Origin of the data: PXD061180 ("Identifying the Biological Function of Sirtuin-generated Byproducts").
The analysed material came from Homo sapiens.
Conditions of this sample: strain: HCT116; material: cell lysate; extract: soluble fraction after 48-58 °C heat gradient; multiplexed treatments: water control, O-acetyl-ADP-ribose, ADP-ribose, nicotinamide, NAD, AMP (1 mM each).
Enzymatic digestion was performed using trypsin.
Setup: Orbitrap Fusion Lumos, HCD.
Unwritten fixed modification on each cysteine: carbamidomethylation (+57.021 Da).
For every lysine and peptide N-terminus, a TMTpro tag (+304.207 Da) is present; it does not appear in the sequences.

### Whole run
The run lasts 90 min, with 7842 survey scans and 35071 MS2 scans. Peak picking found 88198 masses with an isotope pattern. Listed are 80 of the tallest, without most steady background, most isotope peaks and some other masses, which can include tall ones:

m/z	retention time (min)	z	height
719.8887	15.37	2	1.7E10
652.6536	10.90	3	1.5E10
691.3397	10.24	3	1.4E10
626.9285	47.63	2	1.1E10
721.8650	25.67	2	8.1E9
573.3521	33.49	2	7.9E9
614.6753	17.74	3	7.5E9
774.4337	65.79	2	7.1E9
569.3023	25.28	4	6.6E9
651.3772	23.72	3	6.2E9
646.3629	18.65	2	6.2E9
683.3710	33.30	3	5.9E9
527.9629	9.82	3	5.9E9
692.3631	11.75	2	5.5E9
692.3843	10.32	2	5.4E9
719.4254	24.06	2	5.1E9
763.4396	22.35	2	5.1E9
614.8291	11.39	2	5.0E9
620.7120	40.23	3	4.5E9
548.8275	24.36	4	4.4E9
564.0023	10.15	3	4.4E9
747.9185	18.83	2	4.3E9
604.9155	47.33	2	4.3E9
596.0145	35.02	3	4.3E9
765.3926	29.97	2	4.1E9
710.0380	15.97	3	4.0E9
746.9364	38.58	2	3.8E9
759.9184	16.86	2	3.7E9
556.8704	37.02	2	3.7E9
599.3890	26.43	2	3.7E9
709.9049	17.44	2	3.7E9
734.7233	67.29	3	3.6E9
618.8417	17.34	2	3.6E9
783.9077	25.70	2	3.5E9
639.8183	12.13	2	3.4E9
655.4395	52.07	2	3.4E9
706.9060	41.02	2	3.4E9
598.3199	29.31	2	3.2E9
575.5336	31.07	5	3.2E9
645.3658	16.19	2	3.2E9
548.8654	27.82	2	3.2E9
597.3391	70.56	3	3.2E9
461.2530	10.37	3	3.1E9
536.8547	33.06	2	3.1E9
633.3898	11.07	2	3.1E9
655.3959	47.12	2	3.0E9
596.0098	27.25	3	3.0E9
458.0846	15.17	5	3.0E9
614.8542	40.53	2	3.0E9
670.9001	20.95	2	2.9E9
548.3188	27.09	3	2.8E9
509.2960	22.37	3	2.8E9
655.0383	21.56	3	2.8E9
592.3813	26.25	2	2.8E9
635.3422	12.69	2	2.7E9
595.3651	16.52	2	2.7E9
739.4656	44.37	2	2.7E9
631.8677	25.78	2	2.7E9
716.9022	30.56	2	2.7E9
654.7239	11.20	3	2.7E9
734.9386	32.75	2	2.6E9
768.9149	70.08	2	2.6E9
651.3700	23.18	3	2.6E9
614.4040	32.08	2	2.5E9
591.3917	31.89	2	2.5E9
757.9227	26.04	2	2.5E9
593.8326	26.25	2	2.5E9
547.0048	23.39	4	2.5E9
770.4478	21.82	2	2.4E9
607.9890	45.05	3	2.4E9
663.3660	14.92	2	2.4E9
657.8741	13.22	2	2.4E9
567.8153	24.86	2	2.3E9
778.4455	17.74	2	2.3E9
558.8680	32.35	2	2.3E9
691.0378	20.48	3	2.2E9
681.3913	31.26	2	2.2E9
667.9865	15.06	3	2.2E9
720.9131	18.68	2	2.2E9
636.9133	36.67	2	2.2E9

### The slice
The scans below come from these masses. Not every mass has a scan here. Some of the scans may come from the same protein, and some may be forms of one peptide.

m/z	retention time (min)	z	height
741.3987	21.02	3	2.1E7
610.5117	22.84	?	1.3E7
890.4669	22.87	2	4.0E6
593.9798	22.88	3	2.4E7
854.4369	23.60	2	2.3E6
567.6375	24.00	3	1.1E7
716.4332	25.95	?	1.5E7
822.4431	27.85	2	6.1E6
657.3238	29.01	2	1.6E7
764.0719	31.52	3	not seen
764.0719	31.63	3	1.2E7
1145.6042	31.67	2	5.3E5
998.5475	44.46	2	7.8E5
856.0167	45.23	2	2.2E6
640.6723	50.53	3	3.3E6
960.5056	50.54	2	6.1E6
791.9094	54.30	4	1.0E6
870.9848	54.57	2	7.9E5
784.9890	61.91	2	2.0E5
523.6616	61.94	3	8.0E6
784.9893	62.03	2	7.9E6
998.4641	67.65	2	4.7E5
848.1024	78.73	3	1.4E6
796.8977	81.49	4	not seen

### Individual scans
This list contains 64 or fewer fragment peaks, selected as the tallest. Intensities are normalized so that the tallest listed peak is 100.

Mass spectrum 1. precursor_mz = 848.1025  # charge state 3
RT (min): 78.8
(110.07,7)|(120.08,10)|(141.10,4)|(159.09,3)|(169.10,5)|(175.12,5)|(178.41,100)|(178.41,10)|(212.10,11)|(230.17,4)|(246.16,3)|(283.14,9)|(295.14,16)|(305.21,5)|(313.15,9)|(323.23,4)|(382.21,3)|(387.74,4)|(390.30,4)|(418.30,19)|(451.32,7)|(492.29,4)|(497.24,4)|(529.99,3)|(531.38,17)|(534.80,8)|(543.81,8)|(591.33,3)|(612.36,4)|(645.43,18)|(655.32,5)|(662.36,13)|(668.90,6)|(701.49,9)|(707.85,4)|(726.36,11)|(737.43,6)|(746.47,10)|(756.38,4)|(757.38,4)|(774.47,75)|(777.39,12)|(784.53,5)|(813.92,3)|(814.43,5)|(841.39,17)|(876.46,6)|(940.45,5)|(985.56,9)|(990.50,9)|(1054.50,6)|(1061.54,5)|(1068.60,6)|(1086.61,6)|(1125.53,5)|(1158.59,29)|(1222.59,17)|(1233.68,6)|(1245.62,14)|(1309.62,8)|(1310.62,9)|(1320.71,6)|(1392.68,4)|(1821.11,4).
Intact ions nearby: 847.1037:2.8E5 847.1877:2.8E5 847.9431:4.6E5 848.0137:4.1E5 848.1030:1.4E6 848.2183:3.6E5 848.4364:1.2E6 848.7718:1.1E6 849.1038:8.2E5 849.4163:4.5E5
Best match: LLNEPNTFSPANVDASVM(ox)FR (confidence 99%)
Protein: Ubiquitin-conjugating enzyme E2 R2 (UBE2R2, Q712K3)
Matched peaks:
(110.07,7) (n/a)|(120.08,10) (immonium F)|(141.10,4) (n/a)|(159.09,3) (n/a)|(169.10,5) (n/a)|(175.12,5) (y(1))|(178.41,100) (n/a)|(178.41,10) (n/a)|(212.10,11) (n/a)|(230.17,4) (n/a)|(246.16,3) (n/a)|(283.14,9) (PAN internal)|(295.14,16) (PNT-H2O internal)|(305.21,5) (whole tag)|(313.15,9) (PNT internal)|(323.23,4) (n/a)|(382.21,3) (PANV internal)|(387.74,4) (n/a)|(390.30,4) (a(1))|(418.30,19) (b(1))|(451.32,7) (n/a)|(492.29,4) (n/a)|(497.24,4) (PANVD internal)|(529.99,3) (n/a)|(531.38,17) (b(2))|(534.80,8) (n/a)|(543.81,8) (n/a)|(591.33,3) (y(5)-CH4SO)|(612.36,4) (n/a)|(645.43,18) (b(3))|(655.32,5) (y(5))|(662.36,13) (y(6)-CH4SO)|(668.90,6) (n/a)|(701.49,9) (n/a)|(707.85,4) (n/a)|(726.36,11) (y(6))|(737.43,6) (n/a)|(746.47,10) (a(4))|(756.38,4) (n/a)|(757.38,4) (n/a)|(774.47,75) (b(4))|(777.39,12) (y(7)-CH4SO)|(784.53,5) (n/a)|(813.92,3) (n/a)|(814.43,5) (n/a)|(841.39,17) (y(7))|(876.46,6) (y(8)-CH4SO)|(940.45,5) (y(8))|(985.56,9) (b(6))|(990.50,9) (y(9)-CH4SO)|(1054.50,6) (y(9))|(1061.54,5) (y(10)-CH4SO)|(1068.60,6) (b(7)-H2O)|(1086.61,6) (b(7))|(1125.53,5) (y(10))|(1158.59,29) (y(11)-CH4SO)|(1222.59,17) (y(11))|(1233.68,6) (b(8))|(1245.62,14) (y(12)-CH4SO)|(1309.62,8) (y(12))|(1310.62,9) (y(12) iso1)|(1320.71,6) (b(9))|(1392.68,4) (y(13)-CH4SO)|(1821.11,4) (n/a).

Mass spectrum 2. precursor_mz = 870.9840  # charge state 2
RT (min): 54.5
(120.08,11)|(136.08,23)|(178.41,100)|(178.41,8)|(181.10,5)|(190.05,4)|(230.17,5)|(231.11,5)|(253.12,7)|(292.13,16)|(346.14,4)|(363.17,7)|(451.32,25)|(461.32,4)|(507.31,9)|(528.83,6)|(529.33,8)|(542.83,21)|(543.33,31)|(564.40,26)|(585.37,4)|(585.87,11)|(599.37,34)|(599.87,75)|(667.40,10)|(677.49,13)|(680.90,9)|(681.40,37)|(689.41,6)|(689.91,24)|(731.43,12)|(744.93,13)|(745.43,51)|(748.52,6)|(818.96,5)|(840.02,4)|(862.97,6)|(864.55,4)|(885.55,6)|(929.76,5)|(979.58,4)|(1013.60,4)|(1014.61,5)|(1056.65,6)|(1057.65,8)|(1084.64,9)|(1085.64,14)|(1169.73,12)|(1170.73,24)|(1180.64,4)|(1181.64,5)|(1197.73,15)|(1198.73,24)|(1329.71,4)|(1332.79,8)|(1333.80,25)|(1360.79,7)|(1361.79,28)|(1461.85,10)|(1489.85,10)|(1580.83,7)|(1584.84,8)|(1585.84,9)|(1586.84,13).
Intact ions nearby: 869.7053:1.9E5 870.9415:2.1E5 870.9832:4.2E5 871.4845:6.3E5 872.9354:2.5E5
Best match: RPVVEQALYQFS (confidence 99%)
Protein: Plexin-B2 (PLXNB2, O15031)
Matched peaks:
(120.08,11) (immonium F)|(136.08,23) (immonium Y)|(178.41,100) (n/a)|(178.41,8) (n/a)|(181.10,5) (n/a)|(190.05,4) (n/a)|(230.17,5) (n/a)|(231.11,5) (n/a)|(253.12,7) (y(2))|(292.13,16) (n/a)|(346.14,4) (n/a)|(363.17,7) (y(3)-H2O)|(451.32,25) (n/a)|(461.32,4) (b(1))|(507.31,9) (b(6)^2+)|(528.83,6) (n/a)|(529.33,8) (n/a)|(542.83,21) (b(7)^2+)|(543.33,31) (n/a)|(564.40,26) (n/a)|(585.37,4) (n/a)|(585.87,11) (n/a)|(599.37,34) (b(8)^2+)|(599.87,75) (n/a)|(667.40,10) (n/a)|(677.49,13) (n/a)|(680.90,9) (b(9)^2+)|(681.40,37) (n/a)|(689.41,6) (n/a)|(689.91,24) (n/a)|(731.43,12) (n/a)|(744.93,13) (b(10)^2+)|(745.43,51) (n/a)|(748.52,6) (n/a)|(818.96,5) (n/a)|(840.02,4) (n/a)|(862.97,6) (n/a)|(864.55,4) (n/a)|(885.55,6) (b(5))|(929.76,5) (n/a)|(979.58,4) (n/a)|(1013.60,4) (b(6))|(1014.61,5) (b(6) iso1)|(1056.65,6) (a(7))|(1057.65,8) (a(7) iso1)|(1084.64,9) (b(7))|(1085.64,14) (n/a)|(1169.73,12) (a(8))|(1170.73,24) (n/a)|(1180.64,4) (n/a)|(1181.64,5) (n/a)|(1197.73,15) (b(8))|(1198.73,24) (n/a)|(1329.71,4) (n/a)|(1332.79,8) (a(9))|(1333.80,25) (n/a)|(1360.79,7) (b(9))|(1361.79,28) (n/a)|(1461.85,10) (n/a)|(1489.85,10) (n/a)|(1580.83,7) (n/a)|(1584.84,8) (n/a)|(1585.84,9) (n/a)|(1586.84,13) (n/a).

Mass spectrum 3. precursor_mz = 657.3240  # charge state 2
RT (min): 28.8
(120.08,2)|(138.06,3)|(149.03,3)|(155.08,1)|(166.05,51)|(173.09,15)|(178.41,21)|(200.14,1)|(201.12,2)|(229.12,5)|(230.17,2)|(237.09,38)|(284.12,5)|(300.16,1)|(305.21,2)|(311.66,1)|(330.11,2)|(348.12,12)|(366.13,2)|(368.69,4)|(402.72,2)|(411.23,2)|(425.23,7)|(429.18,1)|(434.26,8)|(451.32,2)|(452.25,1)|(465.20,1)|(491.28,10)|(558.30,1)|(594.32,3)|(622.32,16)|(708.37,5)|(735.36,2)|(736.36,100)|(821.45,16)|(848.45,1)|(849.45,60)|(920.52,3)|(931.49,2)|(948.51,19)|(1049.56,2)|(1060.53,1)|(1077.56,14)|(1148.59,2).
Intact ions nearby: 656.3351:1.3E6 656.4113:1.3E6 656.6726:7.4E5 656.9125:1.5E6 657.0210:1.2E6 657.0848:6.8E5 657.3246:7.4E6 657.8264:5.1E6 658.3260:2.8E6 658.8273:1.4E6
Best match: unassigned

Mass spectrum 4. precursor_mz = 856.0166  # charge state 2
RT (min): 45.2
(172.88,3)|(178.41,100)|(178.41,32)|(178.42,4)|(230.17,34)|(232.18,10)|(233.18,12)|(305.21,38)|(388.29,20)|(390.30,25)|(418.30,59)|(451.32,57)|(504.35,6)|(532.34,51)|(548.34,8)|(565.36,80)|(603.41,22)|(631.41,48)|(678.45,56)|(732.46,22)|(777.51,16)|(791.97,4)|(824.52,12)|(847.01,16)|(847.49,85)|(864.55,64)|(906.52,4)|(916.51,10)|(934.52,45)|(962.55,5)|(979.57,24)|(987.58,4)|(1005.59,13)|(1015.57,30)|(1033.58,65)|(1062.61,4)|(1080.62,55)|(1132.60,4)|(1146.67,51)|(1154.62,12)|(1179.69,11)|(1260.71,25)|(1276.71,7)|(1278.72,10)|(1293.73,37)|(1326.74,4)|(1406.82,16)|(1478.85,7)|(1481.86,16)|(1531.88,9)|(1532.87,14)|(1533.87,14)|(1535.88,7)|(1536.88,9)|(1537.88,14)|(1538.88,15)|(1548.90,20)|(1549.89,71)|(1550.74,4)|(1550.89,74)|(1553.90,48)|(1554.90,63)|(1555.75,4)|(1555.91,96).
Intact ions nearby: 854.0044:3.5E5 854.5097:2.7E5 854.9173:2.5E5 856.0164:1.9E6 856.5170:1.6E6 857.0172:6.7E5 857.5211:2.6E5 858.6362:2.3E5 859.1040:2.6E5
Best match: LNVTDSVINK (confidence 99%)
Protein: Serine/threonine-protein kinase RIO1 (RIOK1, Q9BRS2)
Matched peaks:
(172.88,3) (n/a)|(178.41,100) (n/a)|(178.41,32) (n/a)|(178.42,4) (n/a)|(230.17,34) (n/a)|(232.18,10) (n/a)|(233.18,12) (n/a)|(305.21,38) (whole tag)|(388.29,20) (n/a)|(390.30,25) (a(1))|(418.30,59) (b(1))|(451.32,57) (y(1))|(504.35,6) (a(2))|(532.34,51) (b(2))|(548.34,8) (y(2)-NH3)|(565.36,80) (y(2))|(603.41,22) (a(3))|(631.41,48) (b(3))|(678.45,56) (y(3))|(732.46,22) (b(4))|(777.51,16) (y(4))|(791.97,4) (n/a)|(824.52,12) (n/a)|(847.01,16) (parent-H2O^2+)|(847.49,85) (b(5))|(864.55,64) (y(5))|(906.52,4) (a(6))|(916.51,10) (b(6)-H2O)|(934.52,45) (b(6))|(962.55,5) (y(6)-NH3)|(979.57,24) (y(6))|(987.58,4) (n/a)|(1005.59,13) (a(7))|(1015.57,30) (b(7)-H2O)|(1033.58,65) (b(7))|(1062.61,4) (y(7)-H2O)|(1080.62,55) (y(7))|(1132.60,4) (n/a)|(1146.67,51) (b(8))|(1154.62,12) (n/a)|(1179.69,11) (y(8))|(1260.71,25) (b(9))|(1276.71,7) (y(9)-NH3)|(1278.72,10) (n/a)|(1293.73,37) (y(9))|(1326.74,4) (n/a)|(1406.82,16) (n/a)|(1478.85,7) (n/a)|(1481.86,16) (n/a)|(1531.88,9) (n/a)|(1532.87,14) (n/a)|(1533.87,14) (n/a)|(1535.88,7) (n/a)|(1536.88,9) (n/a)|(1537.88,14) (n/a)|(1538.88,15) (n/a)|(1548.90,20) (n/a)|(1549.89,71) (n/a)|(1550.74,4) (n/a)|(1550.89,74) (n/a)|(1553.90,48) (n/a)|(1554.90,63) (n/a)|(1555.75,4) (n/a)|(1555.91,96) (n/a).

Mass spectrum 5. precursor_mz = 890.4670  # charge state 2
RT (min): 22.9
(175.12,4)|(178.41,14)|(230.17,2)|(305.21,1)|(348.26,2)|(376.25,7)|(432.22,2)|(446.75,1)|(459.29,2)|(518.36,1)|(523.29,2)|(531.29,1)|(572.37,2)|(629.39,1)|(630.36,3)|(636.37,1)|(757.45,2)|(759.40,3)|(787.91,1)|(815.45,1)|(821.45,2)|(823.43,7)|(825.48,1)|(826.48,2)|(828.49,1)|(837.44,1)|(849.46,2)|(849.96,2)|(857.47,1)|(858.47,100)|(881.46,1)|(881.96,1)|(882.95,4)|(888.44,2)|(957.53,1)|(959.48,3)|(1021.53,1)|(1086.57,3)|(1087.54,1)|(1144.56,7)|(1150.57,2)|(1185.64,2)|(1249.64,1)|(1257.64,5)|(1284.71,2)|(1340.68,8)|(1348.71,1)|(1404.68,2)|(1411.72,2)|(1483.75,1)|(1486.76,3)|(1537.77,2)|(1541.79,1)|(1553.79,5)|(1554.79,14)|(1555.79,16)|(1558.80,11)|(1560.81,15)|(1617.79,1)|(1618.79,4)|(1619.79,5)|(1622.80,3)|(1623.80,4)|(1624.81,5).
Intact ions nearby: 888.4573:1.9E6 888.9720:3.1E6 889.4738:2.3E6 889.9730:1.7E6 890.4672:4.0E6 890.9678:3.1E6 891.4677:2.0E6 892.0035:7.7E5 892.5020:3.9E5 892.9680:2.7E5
Best match: AM(ox)LGQAEEVVQER (confidence 99%)
Protein: T-complex protein 1 subunit alpha (TCP1, P17987)
Matched peaks:
(175.12,4) (y(1))|(178.41,14) (n/a)|(230.17,2) (n/a)|(305.21,1) (whole tag)|(348.26,2) (a(1))|(376.25,7) (b(1))|(432.22,2) (y(3))|(446.75,1) (n/a)|(459.29,2) (b(2)-CH4SO)|(518.36,1) (n/a)|(523.29,2) (b(2))|(531.29,1) (y(4))|(572.37,2) (b(3)-CH4SO)|(629.39,1) (b(4)-CH4SO)|(630.36,3) (y(5))|(636.37,1) (b(3))|(757.45,2) (b(5)-CH4SO)|(759.40,3) (y(6))|(787.91,1) (n/a)|(815.45,1) (n/a)|(821.45,2) (b(5))|(823.43,7) (n/a)|(825.48,1) (n/a)|(826.48,2) (n/a)|(828.49,1) (b(6)-CH4SO)|(837.44,1) (n/a)|(849.46,2) (n/a)|(849.96,2) (n/a)|(857.47,1) (n/a)|(858.47,100) (parent-CH4SO^2+)|(881.46,1) (parent-H2O^2+)|(881.96,1) (parent-NH3^2+)|(882.95,4) (n/a)|(888.44,2) (y(7))|(957.53,1) (b(7)-CH4SO)|(959.48,3) (y(8))|(1021.53,1) (b(7))|(1086.57,3) (b(8)-CH4SO)|(1087.54,1) (y(9))|(1144.56,7) (y(10))|(1150.57,2) (b(8))|(1185.64,2) (b(9)-CH4SO)|(1249.64,1) (b(9))|(1257.64,5) (y(11))|(1284.71,2) (b(10)-CH4SO)|(1340.68,8) (y(12)-CH4SO)|(1348.71,1) (b(10))|(1404.68,2) (y(12))|(1411.72,2) (n/a)|(1483.75,1) (n/a)|(1486.76,3) (n/a)|(1537.77,2) (n/a)|(1541.79,1) (n/a)|(1553.79,5) (n/a)|(1554.79,14) (n/a)|(1555.79,16) (n/a)|(1558.80,11) (n/a)|(1560.81,15) (n/a)|(1617.79,1) (n/a)|(1618.79,4) (n/a)|(1619.79,5) (n/a)|(1622.80,3) (n/a)|(1623.80,4) (n/a)|(1624.81,5) (n/a).

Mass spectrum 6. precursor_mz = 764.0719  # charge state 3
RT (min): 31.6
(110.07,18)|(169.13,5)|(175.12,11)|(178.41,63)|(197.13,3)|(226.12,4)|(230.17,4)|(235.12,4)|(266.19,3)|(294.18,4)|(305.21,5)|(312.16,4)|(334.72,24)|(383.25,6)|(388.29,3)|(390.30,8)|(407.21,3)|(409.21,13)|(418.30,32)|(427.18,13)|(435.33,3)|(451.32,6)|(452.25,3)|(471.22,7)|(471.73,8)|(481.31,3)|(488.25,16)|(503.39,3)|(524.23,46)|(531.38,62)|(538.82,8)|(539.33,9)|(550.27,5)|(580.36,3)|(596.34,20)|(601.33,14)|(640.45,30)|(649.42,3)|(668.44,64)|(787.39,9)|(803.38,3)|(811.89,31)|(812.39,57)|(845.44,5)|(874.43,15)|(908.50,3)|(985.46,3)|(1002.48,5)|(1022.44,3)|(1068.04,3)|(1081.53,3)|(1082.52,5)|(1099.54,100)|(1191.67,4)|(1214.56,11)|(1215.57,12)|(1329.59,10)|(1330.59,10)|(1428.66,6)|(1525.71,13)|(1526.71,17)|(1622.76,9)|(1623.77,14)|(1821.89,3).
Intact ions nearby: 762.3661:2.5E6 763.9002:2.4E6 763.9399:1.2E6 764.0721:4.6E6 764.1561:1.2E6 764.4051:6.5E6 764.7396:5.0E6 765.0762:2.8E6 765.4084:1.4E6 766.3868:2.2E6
Best match: ILHPPVDDPQSGELPSER (confidence 99%)
Protein: Ubiquitin-conjugating enzyme E2 R2 (UBE2R2, Q712K3) (or a close relative)
Matched peaks:
(110.07,18) (immonium H)|(169.13,5) (PV-CO internal)|(175.12,11) (y(1))|(178.41,63) (n/a)|(197.13,3) (PV internal)|(226.12,4) (PQ internal)|(230.17,4) (n/a)|(235.12,4) (HP internal)|(266.19,3) (n/a)|(294.18,4) (PPV internal)|(305.21,5) (whole tag)|(312.16,4) (PVD internal)|(334.72,24) (b(3)^2+)|(383.25,6) (b(4)^2+)|(388.29,3) (n/a)|(390.30,8) (a(1))|(407.21,3) (n/a)|(409.21,13) (PPVD internal)|(418.30,32) (b(1))|(427.18,13) (PVDD internal)|(435.33,3) (n/a)|(451.32,6) (n/a)|(452.25,3) (n/a)|(471.22,7) (y(4)-NH3)|(471.73,8) (n/a)|(481.31,3) (b(6)^2+)|(488.25,16) (y(4))|(503.39,3) (a(2))|(524.23,46) (PPVDD internal)|(531.38,62) (b(2))|(538.82,8) (b(7)^2+)|(539.33,9) (b(7)^2+ iso1)|(550.27,5) (y(10)^2+)|(580.36,3) (n/a)|(596.34,20) (b(8)^2+)|(601.33,14) (y(5))|(640.45,30) (a(3))|(649.42,3) (n/a)|(668.44,64) (b(3))|(787.39,9) (y(7))|(803.38,3) (n/a)|(811.89,31) (y(15)^2+)|(812.39,57) (y(15)^2+ iso1)|(845.44,5) (b(13)^2+)|(874.43,15) (y(8))|(908.50,3) (n/a)|(985.46,3) (y(9)-NH3)|(1002.48,5) (y(9))|(1022.44,3) (n/a)|(1068.04,3) (n/a)|(1081.53,3) (y(10)-H2O)|(1082.52,5) (y(10)-NH3)|(1099.54,100) (y(10))|(1191.67,4) (b(8))|(1214.56,11) (y(11))|(1215.57,12) (y(11) iso1)|(1329.59,10) (y(12))|(1330.59,10) (y(12) iso1)|(1428.66,6) (y(13))|(1525.71,13) (y(14))|(1526.71,17) (y(14) iso1)|(1622.76,9) (y(15))|(1623.77,14) (y(15) iso1)|(1821.89,3) (n/a).

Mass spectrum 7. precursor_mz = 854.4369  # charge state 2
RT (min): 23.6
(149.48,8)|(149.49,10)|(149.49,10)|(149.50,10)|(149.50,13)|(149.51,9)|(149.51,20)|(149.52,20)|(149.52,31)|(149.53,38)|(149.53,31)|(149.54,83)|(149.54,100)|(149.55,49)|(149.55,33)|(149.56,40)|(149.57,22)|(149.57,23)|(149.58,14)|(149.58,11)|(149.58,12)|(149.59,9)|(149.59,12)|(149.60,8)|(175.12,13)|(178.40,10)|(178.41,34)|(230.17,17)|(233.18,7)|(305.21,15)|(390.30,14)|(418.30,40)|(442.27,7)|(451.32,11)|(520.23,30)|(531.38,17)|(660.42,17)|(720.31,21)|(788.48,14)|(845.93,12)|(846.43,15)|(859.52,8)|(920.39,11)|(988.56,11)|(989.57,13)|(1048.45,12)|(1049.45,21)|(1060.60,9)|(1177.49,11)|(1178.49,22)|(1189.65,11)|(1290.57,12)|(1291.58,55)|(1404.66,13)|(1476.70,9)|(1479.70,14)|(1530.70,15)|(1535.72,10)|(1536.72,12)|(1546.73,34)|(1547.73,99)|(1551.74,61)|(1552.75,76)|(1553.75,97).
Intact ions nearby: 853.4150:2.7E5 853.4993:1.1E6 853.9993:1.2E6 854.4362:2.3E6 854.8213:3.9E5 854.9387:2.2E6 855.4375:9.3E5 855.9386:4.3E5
Best match: LLEQAEAEGCQR (confidence 99%)
Protein: Tumor necrosis factor receptor superfamily member 10D (TNFRSF10D, Q9UBN6)
Matched peaks:
(149.48,8) (n/a)|(149.49,10) (n/a)|(149.49,10) (n/a)|(149.50,10) (n/a)|(149.50,13) (n/a)|(149.51,9) (n/a)|(149.51,20) (n/a)|(149.52,20) (n/a)|(149.52,31) (n/a)|(149.53,38) (n/a)|(149.53,31) (n/a)|(149.54,83) (n/a)|(149.54,100) (n/a)|(149.55,49) (n/a)|(149.55,33) (n/a)|(149.56,40) (n/a)|(149.57,22) (n/a)|(149.57,23) (n/a)|(149.58,14) (n/a)|(149.58,11) (n/a)|(149.58,12) (n/a)|(149.59,9) (n/a)|(149.59,12) (n/a)|(149.60,8) (n/a)|(175.12,13) (y(1))|(178.40,10) (n/a)|(178.41,34) (n/a)|(230.17,17) (n/a)|(233.18,7) (n/a)|(305.21,15) (whole tag)|(390.30,14) (a(1))|(418.30,40) (b(1))|(442.27,7) (n/a)|(451.32,11) (n/a)|(520.23,30) (y(4))|(531.38,17) (b(2))|(660.42,17) (b(3))|(720.31,21) (y(6))|(788.48,14) (b(4))|(845.93,12) (n/a)|(846.43,15) (n/a)|(859.52,8) (b(5))|(920.39,11) (y(8))|(988.56,11) (b(6))|(989.57,13) (b(6) iso1)|(1048.45,12) (y(9))|(1049.45,21) (n/a)|(1060.60,9) (n/a)|(1177.49,11) (y(10))|(1178.49,22) (n/a)|(1189.65,11) (n/a)|(1290.57,12) (y(11))|(1291.58,55) (n/a)|(1404.66,13) (n/a)|(1476.70,9) (n/a)|(1479.70,14) (n/a)|(1530.70,15) (n/a)|(1535.72,10) (n/a)|(1536.72,12) (n/a)|(1546.73,34) (n/a)|(1547.73,99) (n/a)|(1551.74,61) (n/a)|(1552.75,76) (n/a)|(1553.75,97) (n/a).

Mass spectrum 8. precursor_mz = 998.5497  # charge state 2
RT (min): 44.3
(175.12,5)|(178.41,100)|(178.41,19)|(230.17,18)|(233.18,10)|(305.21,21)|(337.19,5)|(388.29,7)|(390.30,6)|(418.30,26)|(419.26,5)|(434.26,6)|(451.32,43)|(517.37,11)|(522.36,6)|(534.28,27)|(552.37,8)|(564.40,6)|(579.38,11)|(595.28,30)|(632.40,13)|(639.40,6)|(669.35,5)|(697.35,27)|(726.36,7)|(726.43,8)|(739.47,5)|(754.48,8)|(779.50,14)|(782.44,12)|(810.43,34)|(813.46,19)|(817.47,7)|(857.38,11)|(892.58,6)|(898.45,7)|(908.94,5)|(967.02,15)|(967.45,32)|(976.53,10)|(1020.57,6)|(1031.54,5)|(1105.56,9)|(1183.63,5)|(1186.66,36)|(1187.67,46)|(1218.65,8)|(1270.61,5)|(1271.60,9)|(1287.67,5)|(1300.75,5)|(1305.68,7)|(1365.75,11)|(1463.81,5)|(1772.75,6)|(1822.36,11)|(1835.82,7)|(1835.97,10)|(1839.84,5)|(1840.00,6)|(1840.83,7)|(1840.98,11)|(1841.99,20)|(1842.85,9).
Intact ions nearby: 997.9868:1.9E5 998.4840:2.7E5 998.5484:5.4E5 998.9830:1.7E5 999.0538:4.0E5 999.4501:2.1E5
Best match: NDYLPLYSSSTK (confidence 99%)
Protein: Zinc finger protein 148 (ZNF148, Q9UQR1)
Matched peaks:
(175.12,5) (n/a)|(178.41,100) (n/a)|(178.41,19) (n/a)|(230.17,18) (n/a)|(233.18,10) (n/a)|(305.21,21) (whole tag)|(337.19,5) (n/a)|(388.29,7) (n/a)|(390.30,6) (n/a)|(418.30,26) (n/a)|(419.26,5) (b(1))|(434.26,6) (n/a)|(451.32,43) (y(1))|(517.37,11) (n/a)|(522.36,6) (n/a)|(534.28,27) (b(2))|(552.37,8) (y(2))|(564.40,6) (n/a)|(579.38,11) (n/a)|(595.28,30) (n/a)|(632.40,13) (n/a)|(639.40,6) (y(3))|(669.35,5) (a(3))|(697.35,27) (b(3))|(726.36,7) (n/a)|(726.43,8) (y(4))|(739.47,5) (n/a)|(754.48,8) (n/a)|(779.50,14) (n/a)|(782.44,12) (a(4))|(810.43,34) (b(4))|(813.46,19) (y(5))|(817.47,7) (n/a)|(857.38,11) (n/a)|(892.58,6) (n/a)|(898.45,7) (n/a)|(908.94,5) (n/a)|(967.02,15) (n/a)|(967.45,32) (n/a)|(976.53,10) (y(6))|(1020.57,6) (b(6))|(1031.54,5) (n/a)|(1105.56,9) (n/a)|(1183.63,5) (b(7))|(1186.66,36) (y(8))|(1187.67,46) (y(8) iso1)|(1218.65,8) (n/a)|(1270.61,5) (n/a)|(1271.60,9) (n/a)|(1287.67,5) (n/a)|(1300.75,5) (n/a)|(1305.68,7) (n/a)|(1365.75,11) (n/a)|(1463.81,5) (n/a)|(1772.75,6) (n/a)|(1822.36,11) (n/a)|(1835.82,7) (n/a)|(1835.97,10) (n/a)|(1839.84,5) (n/a)|(1840.00,6) (n/a)|(1840.83,7) (n/a)|(1840.98,11) (n/a)|(1841.99,20) (n/a)|(1842.85,9) (n/a).

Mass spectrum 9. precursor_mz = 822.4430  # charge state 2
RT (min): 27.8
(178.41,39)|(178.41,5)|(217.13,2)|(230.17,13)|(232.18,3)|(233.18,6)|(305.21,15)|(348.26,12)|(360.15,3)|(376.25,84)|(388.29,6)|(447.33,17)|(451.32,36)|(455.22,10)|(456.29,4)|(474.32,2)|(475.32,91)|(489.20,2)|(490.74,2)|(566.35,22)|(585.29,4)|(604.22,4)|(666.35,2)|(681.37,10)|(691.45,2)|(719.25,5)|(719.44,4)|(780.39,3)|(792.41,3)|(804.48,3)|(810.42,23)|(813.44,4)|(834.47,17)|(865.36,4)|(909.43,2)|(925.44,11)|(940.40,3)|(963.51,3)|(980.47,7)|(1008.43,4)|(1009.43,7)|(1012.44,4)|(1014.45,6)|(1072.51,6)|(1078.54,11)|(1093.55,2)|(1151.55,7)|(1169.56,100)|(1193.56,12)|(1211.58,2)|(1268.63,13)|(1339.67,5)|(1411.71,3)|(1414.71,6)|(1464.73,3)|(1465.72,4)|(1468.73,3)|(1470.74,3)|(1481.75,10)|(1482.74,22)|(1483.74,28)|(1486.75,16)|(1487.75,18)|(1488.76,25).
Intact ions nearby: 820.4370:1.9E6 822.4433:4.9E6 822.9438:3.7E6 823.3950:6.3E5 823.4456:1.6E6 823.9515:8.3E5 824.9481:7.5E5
Best match: AVPFDEDDK (confidence 99%)
Protein: 26S proteasome non-ATPase regulatory subunit 7 (PSMD7, P51665)
Matched peaks:
(178.41,39) (n/a)|(178.41,5) (n/a)|(217.13,2) (n/a)|(230.17,13) (n/a)|(232.18,3) (n/a)|(233.18,6) (n/a)|(305.21,15) (whole tag)|(348.26,12) (a(1))|(360.15,3) (PFD internal)|(376.25,84) (b(1))|(388.29,6) (n/a)|(447.33,17) (a(2))|(451.32,36) (y(1))|(455.22,10) (n/a)|(456.29,4) (n/a)|(474.32,2) (n/a)|(475.32,91) (b(2))|(489.20,2) (PFDE internal)|(490.74,2) (n/a)|(566.35,22) (y(2))|(585.29,4) (y(7)^2+)|(604.22,4) (PFDED internal)|(666.35,2) (n/a)|(681.37,10) (y(3))|(691.45,2) (a(4))|(719.25,5) (PFDEDD internal)|(719.44,4) (b(4))|(780.39,3) (n/a)|(792.41,3) (y(4)-H2O)|(804.48,3) (n/a)|(810.42,23) (y(4))|(813.44,4) (parent-H2O^2+)|(834.47,17) (b(5))|(865.36,4) (n/a)|(909.43,2) (n/a)|(925.44,11) (y(5))|(940.40,3) (n/a)|(963.51,3) (b(6))|(980.47,7) (n/a)|(1008.43,4) (n/a)|(1009.43,7) (n/a)|(1012.44,4) (n/a)|(1014.45,6) (n/a)|(1072.51,6) (y(6))|(1078.54,11) (b(7))|(1093.55,2) (n/a)|(1151.55,7) (y(7)-H2O)|(1169.56,100) (y(7))|(1193.56,12) (b(8))|(1211.58,2) (n/a)|(1268.63,13) (y(8))|(1339.67,5) (n/a)|(1411.71,3) (n/a)|(1414.71,6) (n/a)|(1464.73,3) (n/a)|(1465.72,4) (n/a)|(1468.73,3) (n/a)|(1470.74,3) (n/a)|(1481.75,10) (n/a)|(1482.74,22) (n/a)|(1483.74,28) (n/a)|(1486.75,16) (n/a)|(1487.75,18) (n/a)|(1488.76,25) (n/a).

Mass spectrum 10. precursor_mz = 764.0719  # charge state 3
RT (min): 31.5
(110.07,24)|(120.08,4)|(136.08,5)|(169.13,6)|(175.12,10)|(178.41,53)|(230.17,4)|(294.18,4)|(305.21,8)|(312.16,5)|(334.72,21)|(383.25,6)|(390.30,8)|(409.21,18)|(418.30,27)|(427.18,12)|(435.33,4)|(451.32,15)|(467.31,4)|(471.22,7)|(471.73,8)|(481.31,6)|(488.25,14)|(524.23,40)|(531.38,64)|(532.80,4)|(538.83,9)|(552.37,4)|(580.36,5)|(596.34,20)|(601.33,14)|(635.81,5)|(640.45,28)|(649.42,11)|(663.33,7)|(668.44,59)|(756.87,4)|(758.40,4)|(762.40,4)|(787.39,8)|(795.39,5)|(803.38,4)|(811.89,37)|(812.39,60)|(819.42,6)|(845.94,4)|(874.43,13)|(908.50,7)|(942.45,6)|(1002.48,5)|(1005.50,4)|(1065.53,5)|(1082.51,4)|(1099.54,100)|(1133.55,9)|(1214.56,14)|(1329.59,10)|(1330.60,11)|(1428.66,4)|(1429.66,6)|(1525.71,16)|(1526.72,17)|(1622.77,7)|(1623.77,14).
The same precursor as scan 6 and at about the same time. Recurring here: scan 6's y(9), y(10), y(11), y(12), y(13), y(14), y(15) and y(15)^2+.
Best match: ILHPPVDDPQSGELPSER (confidence 99%)
Protein: Ubiquitin-conjugating enzyme E2 R2 (UBE2R2, Q712K3) (or a close relative)
Matched peaks:
(110.07,24) (immonium H)|(120.08,4) (n/a)|(136.08,5) (n/a)|(169.13,6) (n/a)|(175.12,10) (y(1))|(178.41,53) (n/a)|(230.17,4) (n/a)|(294.18,4) (PPV internal)|(305.21,8) (whole tag)|(312.16,5) (PVD internal)|(334.72,21) (b(3)^2+)|(383.25,6) (b(4)^2+)|(390.30,8) (a(1))|(409.21,18) (PPVD internal)|(418.30,27) (b(1))|(427.18,12) (PVDD internal)|(435.33,4) (n/a)|(451.32,15) (n/a)|(467.31,4) (n/a)|(471.22,7) (y(4)-NH3)|(471.73,8) (n/a)|(481.31,6) (b(6)^2+)|(488.25,14) (y(4))|(524.23,40) (PPVDD internal)|(531.38,64) (b(2))|(532.80,4) (n/a)|(538.83,9) (b(7)^2+)|(552.37,4) (n/a)|(580.36,5) (n/a)|(596.34,20) (b(8)^2+)|(601.33,14) (y(5))|(635.81,5) (n/a)|(640.45,28) (a(3))|(649.42,11) (n/a)|(663.33,7) (n/a)|(668.44,59) (b(3))|(756.87,4) (n/a)|(758.40,4) (parent-NH3^3+)|(762.40,4) (n/a)|(787.39,8) (y(7))|(795.39,5) (n/a)|(803.38,4) (y(15)-NH3^2+)|(811.89,37) (y(15)^2+)|(812.39,60) (y(15)^2+ iso1)|(819.42,6) (n/a)|(845.94,4) (n/a)|(874.43,13) (y(8))|(908.50,7) (n/a)|(942.45,6) (n/a)|(1002.48,5) (y(9))|(1005.50,4) (n/a)|(1065.53,5) (n/a)|(1082.51,4) (y(10)-NH3)|(1099.54,100) (y(10))|(1133.55,9) (n/a)|(1214.56,14) (y(11))|(1329.59,10) (y(12))|(1330.60,11) (y(12) iso1)|(1428.66,4) (y(13))|(1429.66,6) (y(13) iso1)|(1525.71,16) (y(14))|(1526.72,17) (y(14) iso1)|(1622.77,7) (y(15))|(1623.77,14) (n/a).

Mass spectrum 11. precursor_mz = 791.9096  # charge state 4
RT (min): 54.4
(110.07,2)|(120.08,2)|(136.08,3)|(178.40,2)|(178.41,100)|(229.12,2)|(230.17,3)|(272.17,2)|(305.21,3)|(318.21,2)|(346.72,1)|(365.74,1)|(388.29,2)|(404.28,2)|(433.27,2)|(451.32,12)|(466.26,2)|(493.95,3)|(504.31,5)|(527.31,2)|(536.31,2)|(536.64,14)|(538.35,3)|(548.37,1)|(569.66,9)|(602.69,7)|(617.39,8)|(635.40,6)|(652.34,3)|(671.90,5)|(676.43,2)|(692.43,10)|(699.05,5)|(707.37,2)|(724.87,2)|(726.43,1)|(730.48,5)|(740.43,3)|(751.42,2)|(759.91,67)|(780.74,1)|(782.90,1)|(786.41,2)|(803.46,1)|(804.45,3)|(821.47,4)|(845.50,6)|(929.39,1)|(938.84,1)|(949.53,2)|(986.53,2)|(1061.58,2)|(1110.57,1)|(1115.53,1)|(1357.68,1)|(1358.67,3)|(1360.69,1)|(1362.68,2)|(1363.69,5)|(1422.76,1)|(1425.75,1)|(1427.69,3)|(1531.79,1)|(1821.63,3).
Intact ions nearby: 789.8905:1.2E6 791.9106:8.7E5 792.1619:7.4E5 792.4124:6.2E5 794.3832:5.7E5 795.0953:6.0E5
Best match: QALLDSEGNADIDQVDNLQEGPSK (confidence 99%)
Protein: Zinc finger protein 148 (ZNF148, Q9UQR1)
Matched peaks:
(110.07,2) (n/a)|(120.08,2) (n/a)|(136.08,3) (n/a)|(178.40,2) (n/a)|(178.41,100) (n/a)|(229.12,2) (n/a)|(230.17,3) (n/a)|(272.17,2) (n/a)|(305.21,3) (whole tag)|(318.21,2) (y(3)^2+)|(346.72,1) (y(4)^2+)|(365.74,1) (n/a)|(388.29,2) (n/a)|(404.28,2) (n/a)|(433.27,2) (b(1))|(451.32,12) (y(1))|(466.26,2) (y(6)-H2O^2+)|(493.95,3) (n/a)|(504.31,5) (b(2))|(527.31,2) (n/a)|(536.31,2) (n/a)|(536.64,14) (n/a)|(538.35,3) (y(2))|(548.37,1) (n/a)|(569.66,9) (n/a)|(602.69,7) (n/a)|(617.39,8) (b(3))|(635.40,6) (y(3))|(652.34,3) (n/a)|(671.90,5) (n/a)|(676.43,2) (n/a)|(692.43,10) (y(4))|(699.05,5) (n/a)|(707.37,2) (n/a)|(724.87,2) (n/a)|(726.43,1) (n/a)|(730.48,5) (b(4))|(740.43,3) (n/a)|(751.42,2) (n/a)|(759.91,67) (y(11)^2+)|(780.74,1) (n/a)|(782.90,1) (n/a)|(786.41,2) (n/a)|(803.46,1) (y(5)-H2O)|(804.45,3) (n/a)|(821.47,4) (y(5))|(845.50,6) (b(5))|(929.39,1) (n/a)|(938.84,1) (n/a)|(949.53,2) (y(6))|(986.53,2) (n/a)|(1061.58,2) (b(7))|(1110.57,1) (n/a)|(1115.53,1) (n/a)|(1357.68,1) (y(23)-H2O^2+)|(1358.67,3) (n/a)|(1360.69,1) (n/a)|(1362.68,2) (n/a)|(1363.69,5) (n/a)|(1422.76,1) (n/a)|(1425.75,1) (n/a)|(1427.69,3) (n/a)|(1531.79,1) (b(12))|(1821.63,3) (n/a).

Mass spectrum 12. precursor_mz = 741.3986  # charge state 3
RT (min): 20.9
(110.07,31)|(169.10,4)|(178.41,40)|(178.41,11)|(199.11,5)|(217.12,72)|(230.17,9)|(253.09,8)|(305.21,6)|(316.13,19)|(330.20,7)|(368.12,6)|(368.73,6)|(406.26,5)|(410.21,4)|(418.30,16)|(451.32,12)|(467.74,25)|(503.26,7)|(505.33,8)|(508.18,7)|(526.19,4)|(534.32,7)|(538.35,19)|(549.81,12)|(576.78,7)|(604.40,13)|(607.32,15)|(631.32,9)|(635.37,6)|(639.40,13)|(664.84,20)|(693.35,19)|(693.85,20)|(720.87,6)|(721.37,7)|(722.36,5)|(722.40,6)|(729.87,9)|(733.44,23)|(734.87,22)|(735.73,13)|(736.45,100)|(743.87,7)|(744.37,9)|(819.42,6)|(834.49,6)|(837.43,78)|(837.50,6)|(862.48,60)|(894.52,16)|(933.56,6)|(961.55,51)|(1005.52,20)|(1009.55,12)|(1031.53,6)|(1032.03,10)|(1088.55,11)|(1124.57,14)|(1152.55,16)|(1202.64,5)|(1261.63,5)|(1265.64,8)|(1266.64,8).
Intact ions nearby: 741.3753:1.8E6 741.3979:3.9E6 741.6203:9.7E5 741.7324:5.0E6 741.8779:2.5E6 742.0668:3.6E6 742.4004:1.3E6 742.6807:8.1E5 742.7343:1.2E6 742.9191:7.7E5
Best match: ISVEEVHDDGTPTSK (confidence 99%)
Protein: 26S proteasome non-ATPase regulatory subunit 7 (PSMD7, P51665)
Matched peaks:
(110.07,31) (immonium H)|(169.10,4) (n/a)|(178.41,40) (n/a)|(178.41,11) (n/a)|(199.11,5) (TP internal)|(217.12,72) (n/a)|(230.17,9) (n/a)|(253.09,8) (HD internal)|(305.21,6) (whole tag)|(316.13,19) (n/a)|(330.20,7) (n/a)|(368.12,6) (HDD internal)|(368.73,6) (y(4)^2+)|(406.26,5) (n/a)|(410.21,4) (n/a)|(418.30,16) (b(1))|(451.32,12) (y(1))|(467.74,25) (n/a)|(503.26,7) (n/a)|(505.33,8) (b(2))|(508.18,7) (n/a)|(526.19,4) (n/a)|(534.32,7) (n/a)|(538.35,19) (y(2))|(549.81,12) (b(7)^2+)|(576.78,7) (n/a)|(604.40,13) (b(3))|(607.32,15) (b(8)^2+)|(631.32,9) (y(9)^2+)|(635.37,6) (n/a)|(639.40,13) (y(3))|(664.84,20) (b(9)^2+)|(693.35,19) (b(10)^2+)|(693.85,20) (b(10)^2+ iso1)|(720.87,6) (n/a)|(721.37,7) (n/a)|(722.36,5) (n/a)|(722.40,6) (n/a)|(729.87,9) (n/a)|(733.44,23) (b(4))|(734.87,22) (b(11)-H2O^2+)|(735.73,13) (parent-NH3^3+)|(736.45,100) (y(4))|(743.87,7) (b(11)^2+)|(744.37,9) (b(11)^2+ iso1)|(819.42,6) (n/a)|(834.49,6) (a(5))|(837.43,78) (n/a)|(837.50,6) (y(5))|(862.48,60) (b(5))|(894.52,16) (y(6))|(933.56,6) (a(6))|(961.55,51) (b(6))|(1005.52,20) (n/a)|(1009.55,12) (y(7))|(1031.53,6) (n/a)|(1032.03,10) (n/a)|(1088.55,11) (n/a)|(1124.57,14) (y(8))|(1152.55,16) (n/a)|(1202.64,5) (n/a)|(1261.63,5) (y(9))|(1265.64,8) (n/a)|(1266.64,8) (n/a).

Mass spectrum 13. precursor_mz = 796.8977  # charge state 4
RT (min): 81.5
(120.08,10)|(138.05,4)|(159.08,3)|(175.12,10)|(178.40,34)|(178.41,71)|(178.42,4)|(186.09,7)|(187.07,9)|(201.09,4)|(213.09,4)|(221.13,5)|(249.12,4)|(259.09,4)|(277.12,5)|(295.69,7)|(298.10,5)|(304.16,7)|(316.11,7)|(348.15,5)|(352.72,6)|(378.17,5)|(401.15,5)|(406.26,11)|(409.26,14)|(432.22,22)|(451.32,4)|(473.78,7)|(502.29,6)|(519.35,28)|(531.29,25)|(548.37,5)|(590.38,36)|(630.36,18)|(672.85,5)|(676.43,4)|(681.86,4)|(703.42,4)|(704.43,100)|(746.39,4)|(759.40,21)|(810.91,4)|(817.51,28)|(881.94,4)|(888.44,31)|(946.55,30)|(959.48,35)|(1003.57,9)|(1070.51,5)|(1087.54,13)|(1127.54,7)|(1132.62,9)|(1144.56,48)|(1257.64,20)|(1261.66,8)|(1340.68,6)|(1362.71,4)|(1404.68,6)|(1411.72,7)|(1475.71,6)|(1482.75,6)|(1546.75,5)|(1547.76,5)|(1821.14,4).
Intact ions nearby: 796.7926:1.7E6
Compared with scan 5, the neutral mass is about 1404.64 Da heavier. Shared peaks include that scan's y(5), y(6), y(7), y(8), y(9), y(10), y(11) and y(12).
Best match: TLANLEGEETFEAAM(ox)LGQAEEVVQER (confidence 99%)
Protein: T-complex protein 1 subunit alpha (TCP1, P17987)
Matched peaks:
(120.08,10) (immonium F)|(138.05,4) (n/a)|(159.08,3) (EG-CO internal)|(175.12,10) (y(1))|(178.40,34) (n/a)|(178.41,71) (n/a)|(178.42,4) (n/a)|(186.09,7) (AN internal)|(187.07,9) (EG internal)|(201.09,4) (EA internal)|(213.09,4) (n/a)|(221.13,5) (TF-CO internal)|(249.12,4) (TF internal)|(259.09,4) (EE internal)|(277.12,5) (FE internal)|(295.69,7) (n/a)|(298.10,5) (EGE-H2O internal)|(304.16,7) (y(2))|(316.11,7) (EGE internal)|(348.15,5) (FEA internal)|(352.72,6) (n/a)|(378.17,5) (ETF internal)|(401.15,5) (n/a)|(406.26,11) (b(1))|(409.26,14) (n/a)|(432.22,22) (y(3))|(451.32,4) (n/a)|(473.78,7) (n/a)|(502.29,6) (n/a)|(519.35,28) (b(2))|(531.29,25) (y(4))|(548.37,5) (n/a)|(590.38,36) (b(3))|(630.36,18) (y(5))|(672.85,5) (n/a)|(676.43,4) (a(4))|(681.86,4) (n/a)|(703.42,4) (n/a)|(704.43,100) (b(4))|(746.39,4) (n/a)|(759.40,21) (y(6))|(810.91,4) (n/a)|(817.51,28) (b(5))|(881.94,4) (n/a)|(888.44,31) (y(7))|(946.55,30) (b(6))|(959.48,35) (y(8))|(1003.57,9) (b(7))|(1070.51,5) (y(9)-NH3)|(1087.54,13) (y(9))|(1127.54,7) (y(10)-NH3)|(1132.62,9) (b(8))|(1144.56,48) (y(10))|(1257.64,20) (y(11))|(1261.66,8) (b(9))|(1340.68,6) (y(12)-CH4SO)|(1362.71,4) (b(10))|(1404.68,6) (y(12))|(1411.72,7) (y(13)-CH4SO)|(1475.71,6) (y(13))|(1482.75,6) (y(14)-CH4SO)|(1546.75,5) (y(14))|(1547.76,5) (y(14) iso1)|(1821.14,4) (n/a).

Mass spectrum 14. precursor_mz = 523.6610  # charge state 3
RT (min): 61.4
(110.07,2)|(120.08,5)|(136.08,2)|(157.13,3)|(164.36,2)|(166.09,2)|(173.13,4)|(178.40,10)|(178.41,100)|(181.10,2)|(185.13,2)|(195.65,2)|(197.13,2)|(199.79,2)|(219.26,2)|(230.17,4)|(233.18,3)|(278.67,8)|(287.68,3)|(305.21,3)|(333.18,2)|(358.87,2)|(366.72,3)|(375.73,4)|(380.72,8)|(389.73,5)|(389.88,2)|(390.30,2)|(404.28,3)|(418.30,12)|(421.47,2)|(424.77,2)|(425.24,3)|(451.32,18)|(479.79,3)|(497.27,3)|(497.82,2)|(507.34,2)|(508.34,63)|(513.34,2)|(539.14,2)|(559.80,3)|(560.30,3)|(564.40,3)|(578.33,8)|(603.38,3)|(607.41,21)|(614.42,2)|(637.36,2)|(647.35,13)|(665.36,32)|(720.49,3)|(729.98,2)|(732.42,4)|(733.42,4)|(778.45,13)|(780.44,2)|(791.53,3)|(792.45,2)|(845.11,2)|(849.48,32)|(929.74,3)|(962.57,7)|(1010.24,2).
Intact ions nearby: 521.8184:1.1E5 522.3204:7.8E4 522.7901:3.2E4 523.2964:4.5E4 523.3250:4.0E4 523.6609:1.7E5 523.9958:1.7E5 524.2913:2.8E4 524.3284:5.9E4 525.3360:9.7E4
Best match: ICSIALVGK (confidence 99%)
Protein: CTP synthase 2 (CTPS2, Q9NRF8)
Matched peaks:
(110.07,2) (n/a)|(120.08,5) (n/a)|(136.08,2) (n/a)|(157.13,3) (IA-CO internal)|(164.36,2) (n/a)|(166.09,2) (n/a)|(173.13,4) (n/a)|(178.40,10) (n/a)|(178.41,100) (n/a)|(181.10,2) (n/a)|(185.13,2) (IA internal)|(195.65,2) (n/a)|(197.13,2) (n/a)|(199.79,2) (n/a)|(219.26,2) (n/a)|(230.17,4) (n/a)|(233.18,3) (n/a)|(278.67,8) (n/a)|(287.68,3) (n/a)|(305.21,3) (whole tag)|(333.18,2) (n/a)|(358.87,2) (n/a)|(366.72,3) (n/a)|(375.73,4) (n/a)|(380.72,8) (n/a)|(389.73,5) (n/a)|(389.88,2) (n/a)|(390.30,2) (a(1))|(404.28,3) (n/a)|(418.30,12) (b(1))|(421.47,2) (n/a)|(424.77,2) (n/a)|(425.24,3) (n/a)|(451.32,18) (y(1))|(479.79,3) (n/a)|(497.27,3) (n/a)|(497.82,2) (n/a)|(507.34,2) (n/a)|(508.34,63) (y(2))|(513.34,2) (n/a)|(539.14,2) (n/a)|(559.80,3) (n/a)|(560.30,3) (n/a)|(564.40,3) (n/a)|(578.33,8) (b(2))|(603.38,3) (n/a)|(607.41,21) (y(3))|(614.42,2) (n/a)|(637.36,2) (a(3))|(647.35,13) (b(3)-H2O)|(665.36,32) (b(3))|(720.49,3) (y(4))|(729.98,2) (n/a)|(732.42,4) (n/a)|(733.42,4) (n/a)|(778.45,13) (b(4))|(780.44,2) (n/a)|(791.53,3) (y(5))|(792.45,2) (n/a)|(845.11,2) (n/a)|(849.48,32) (b(5))|(929.74,3) (n/a)|(962.57,7) (b(6))|(1010.24,2) (n/a).

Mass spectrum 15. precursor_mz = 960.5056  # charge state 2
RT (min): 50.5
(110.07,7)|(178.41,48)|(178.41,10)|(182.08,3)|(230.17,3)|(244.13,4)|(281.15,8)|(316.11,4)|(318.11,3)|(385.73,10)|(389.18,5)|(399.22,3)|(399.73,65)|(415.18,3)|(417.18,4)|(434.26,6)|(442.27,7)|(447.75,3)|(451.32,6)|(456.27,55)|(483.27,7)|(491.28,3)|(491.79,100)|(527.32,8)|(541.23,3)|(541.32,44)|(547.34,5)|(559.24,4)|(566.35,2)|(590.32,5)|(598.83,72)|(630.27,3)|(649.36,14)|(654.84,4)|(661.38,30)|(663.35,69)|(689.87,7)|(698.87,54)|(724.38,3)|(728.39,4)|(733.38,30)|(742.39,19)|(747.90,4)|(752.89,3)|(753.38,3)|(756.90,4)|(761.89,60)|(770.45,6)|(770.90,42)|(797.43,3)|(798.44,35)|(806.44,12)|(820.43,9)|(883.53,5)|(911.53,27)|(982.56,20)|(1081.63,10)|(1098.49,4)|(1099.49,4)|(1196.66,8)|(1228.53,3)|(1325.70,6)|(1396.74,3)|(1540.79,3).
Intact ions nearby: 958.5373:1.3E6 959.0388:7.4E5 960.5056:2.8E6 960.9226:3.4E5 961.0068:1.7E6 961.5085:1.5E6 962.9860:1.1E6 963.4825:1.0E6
Best match: ELNHLAVDEASGVVY (confidence 99%)
Protein: Plexin-B2 (PLXNB2, O15031)
Matched peaks:
(110.07,7) (immonium H)|(178.41,48) (n/a)|(178.41,10) (n/a)|(182.08,3) (y(1))|(230.17,3) (n/a)|(244.13,4) (SGV internal)|(281.15,8) (y(2))|(316.11,4) (DEA internal)|(318.11,3) (n/a)|(385.73,10) (n/a)|(389.18,5) (n/a)|(399.22,3) (LAVD internal)|(399.73,65) (n/a)|(415.18,3) (AVDE internal)|(417.18,4) (n/a)|(434.26,6) (b(1))|(442.27,7) (n/a)|(447.75,3) (n/a)|(451.32,6) (n/a)|(456.27,55) (n/a)|(483.27,7) (n/a)|(491.28,3) (n/a)|(491.79,100) (n/a)|(527.32,8) (n/a)|(541.23,3) (n/a)|(541.32,44) (b(7)^2+)|(547.34,5) (b(2))|(559.24,4) (n/a)|(566.35,2) (n/a)|(590.32,5) (b(8)-NH3^2+)|(598.83,72) (b(8)^2+)|(630.27,3) (n/a)|(649.36,14) (n/a)|(654.84,4) (b(9)-NH3^2+)|(661.38,30) (b(3))|(663.35,69) (b(9)^2+)|(689.87,7) (b(10)-H2O^2+)|(698.87,54) (b(10)^2+)|(724.38,3) (n/a)|(728.39,4) (n/a)|(733.38,30) (b(11)-H2O^2+)|(742.39,19) (b(11)^2+)|(747.90,4) (n/a)|(752.89,3) (n/a)|(753.38,3) (n/a)|(756.90,4) (n/a)|(761.89,60) (b(12)-H2O^2+)|(770.45,6) (a(4))|(770.90,42) (b(12)^2+)|(797.43,3) (n/a)|(798.44,35) (b(4))|(806.44,12) (n/a)|(820.43,9) (b(13)^2+)|(883.53,5) (a(5))|(911.53,27) (b(5))|(982.56,20) (b(6))|(1081.63,10) (b(7))|(1098.49,4) (n/a)|(1099.49,4) (n/a)|(1196.66,8) (b(8))|(1228.53,3) (n/a)|(1325.70,6) (b(9))|(1396.74,3) (b(10))|(1540.79,3) (b(12)).

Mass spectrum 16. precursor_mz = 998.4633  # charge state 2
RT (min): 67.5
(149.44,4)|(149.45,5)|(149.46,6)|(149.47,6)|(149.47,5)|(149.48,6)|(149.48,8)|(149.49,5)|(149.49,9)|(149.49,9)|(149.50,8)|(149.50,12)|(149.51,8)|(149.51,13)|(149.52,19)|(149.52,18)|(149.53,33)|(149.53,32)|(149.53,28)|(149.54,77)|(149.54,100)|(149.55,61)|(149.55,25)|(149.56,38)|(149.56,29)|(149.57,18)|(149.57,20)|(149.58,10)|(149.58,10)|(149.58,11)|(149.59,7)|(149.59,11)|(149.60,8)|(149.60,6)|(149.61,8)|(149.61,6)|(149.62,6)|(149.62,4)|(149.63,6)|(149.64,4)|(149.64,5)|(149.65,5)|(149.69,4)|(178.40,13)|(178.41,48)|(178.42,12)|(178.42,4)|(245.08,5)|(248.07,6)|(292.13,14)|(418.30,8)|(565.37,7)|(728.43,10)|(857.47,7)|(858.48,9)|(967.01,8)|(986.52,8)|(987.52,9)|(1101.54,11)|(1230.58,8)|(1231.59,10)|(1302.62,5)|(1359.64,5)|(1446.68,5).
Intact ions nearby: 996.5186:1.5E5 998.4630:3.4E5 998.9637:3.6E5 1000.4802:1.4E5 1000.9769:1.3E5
Best match: LFYEEDEAGSATSCL (confidence 90%)
Protein: Tumor necrosis factor receptor superfamily member 10D (TNFRSF10D, Q9UBN6)
Matched peaks:
(149.44,4) (n/a)|(149.45,5) (n/a)|(149.46,6) (n/a)|(149.47,6) (n/a)|(149.47,5) (n/a)|(149.48,6) (n/a)|(149.48,8) (n/a)|(149.49,5) (n/a)|(149.49,9) (n/a)|(149.49,9) (n/a)|(149.50,8) (n/a)|(149.50,12) (n/a)|(149.51,8) (n/a)|(149.51,13) (n/a)|(149.52,19) (n/a)|(149.52,18) (n/a)|(149.53,33) (n/a)|(149.53,32) (n/a)|(149.53,28) (n/a)|(149.54,77) (n/a)|(149.54,100) (n/a)|(149.55,61) (n/a)|(149.55,25) (n/a)|(149.56,38) (n/a)|(149.56,29) (n/a)|(149.57,18) (n/a)|(149.57,20) (n/a)|(149.58,10) (n/a)|(149.58,10) (n/a)|(149.58,11) (n/a)|(149.59,7) (n/a)|(149.59,11) (n/a)|(149.60,8) (n/a)|(149.60,6) (n/a)|(149.61,8) (n/a)|(149.61,6) (n/a)|(149.62,6) (n/a)|(149.62,4) (n/a)|(149.63,6) (n/a)|(149.64,4) (n/a)|(149.64,5) (n/a)|(149.65,5) (n/a)|(149.69,4) (n/a)|(178.40,13) (n/a)|(178.41,48) (n/a)|(178.42,12) (n/a)|(178.42,4) (n/a)|(245.08,5) (n/a)|(248.07,6) (n/a)|(292.13,14) (y(2))|(418.30,8) (b(1))|(565.37,7) (b(2))|(728.43,10) (b(3))|(857.47,7) (b(4))|(858.48,9) (n/a)|(967.01,8) (n/a)|(986.52,8) (b(5))|(987.52,9) (b(5) iso1)|(1101.54,11) (b(6))|(1230.58,8) (b(7))|(1231.59,10) (b(7) iso1)|(1302.62,5) (n/a)|(1359.64,5) (n/a)|(1446.68,5) (n/a).

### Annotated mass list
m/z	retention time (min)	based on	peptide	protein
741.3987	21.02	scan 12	ISVEEVHDDGTPTSK	PSMD7
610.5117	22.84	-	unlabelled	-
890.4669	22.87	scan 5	AM(ox)LGQAEEVVQER	TCP1
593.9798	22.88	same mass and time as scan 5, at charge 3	AM(ox)LGQAEEVVQER	TCP1
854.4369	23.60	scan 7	LLEQAEAEGCQR	TNFRSF10D
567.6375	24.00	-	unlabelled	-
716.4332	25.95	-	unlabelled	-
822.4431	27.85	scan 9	AVPFDEDDK	PSMD7
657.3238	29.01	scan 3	unlabelled	-
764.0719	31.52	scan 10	ILHPPVDDPQSGELPSER	UBE2R2 (or a close relative)
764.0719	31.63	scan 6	ILHPPVDDPQSGELPSER	UBE2R2 (or a close relative)
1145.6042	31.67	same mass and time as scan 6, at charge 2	ILHPPVDDPQSGELPSER	UBE2R2 (or a close relative)
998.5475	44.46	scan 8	NDYLPLYSSSTK	ZNF148
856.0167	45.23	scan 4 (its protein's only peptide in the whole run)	LNVTDSVINK	RIOK1 (rests on one peptide)
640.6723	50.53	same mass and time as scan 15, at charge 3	ELNHLAVDEASGVVY	PLXNB2
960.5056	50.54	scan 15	ELNHLAVDEASGVVY	PLXNB2
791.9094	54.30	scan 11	QALLDSEGNADIDQVDNLQEGPSK	ZNF148
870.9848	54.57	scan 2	RPVVEQALYQFS	PLXNB2
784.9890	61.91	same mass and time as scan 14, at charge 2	ICSIALVGK	CTPS2
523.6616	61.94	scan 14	ICSIALVGK	CTPS2
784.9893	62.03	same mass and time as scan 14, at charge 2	ICSIALVGK	CTPS2
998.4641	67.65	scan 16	LFYEEDEAGSATSCL	TNFRSF10D
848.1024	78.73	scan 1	LLNEPNTFSPANVDASVM(ox)FR	UBE2R2
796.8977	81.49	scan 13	TLANLEGEETFEAAM(ox)LGQAEEVVQER	TCP1

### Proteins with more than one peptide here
- Scans 1, 6 and 10: 2 peptides of Ubiquitin-conjugating enzyme E2 R2 (UBE2R2, Q712K3). These scans cover residues 96-113 and 130-149 of its 238 residues. 1 of the peptides could also come from a close relative.
- Scans 2 and 15: 2 peptides of Plexin-B2 (PLXNB2, O15031). These scans cover residues 33-47 and 1309-1320 of its 1838 residues.
- Scans 5 and 13: 2 peptides of T-complex protein 1 subunit alpha (TCP1, P17987). These scans cover residues 330-355 of its 556 residues.
- Scans 7 and 16: 2 peptides of Tumor necrosis factor receptor superfamily member 10D (TNFRSF10D, Q9UBN6). These scans cover residues 317-328 and 372-386 of its 386 residues.
- Scans 8 and 11: 2 peptides of Zinc finger protein 148 (ZNF148, Q9UQR1). These scans cover residues 343-354 and 433-456 of its 794 residues.
- Scans 9 and 12: 2 peptides of 26S proteasome non-ATPase regulatory subunit 7 (PSMD7, P51665). These scans cover residues 55-63 and 139-153 of its 324 residues.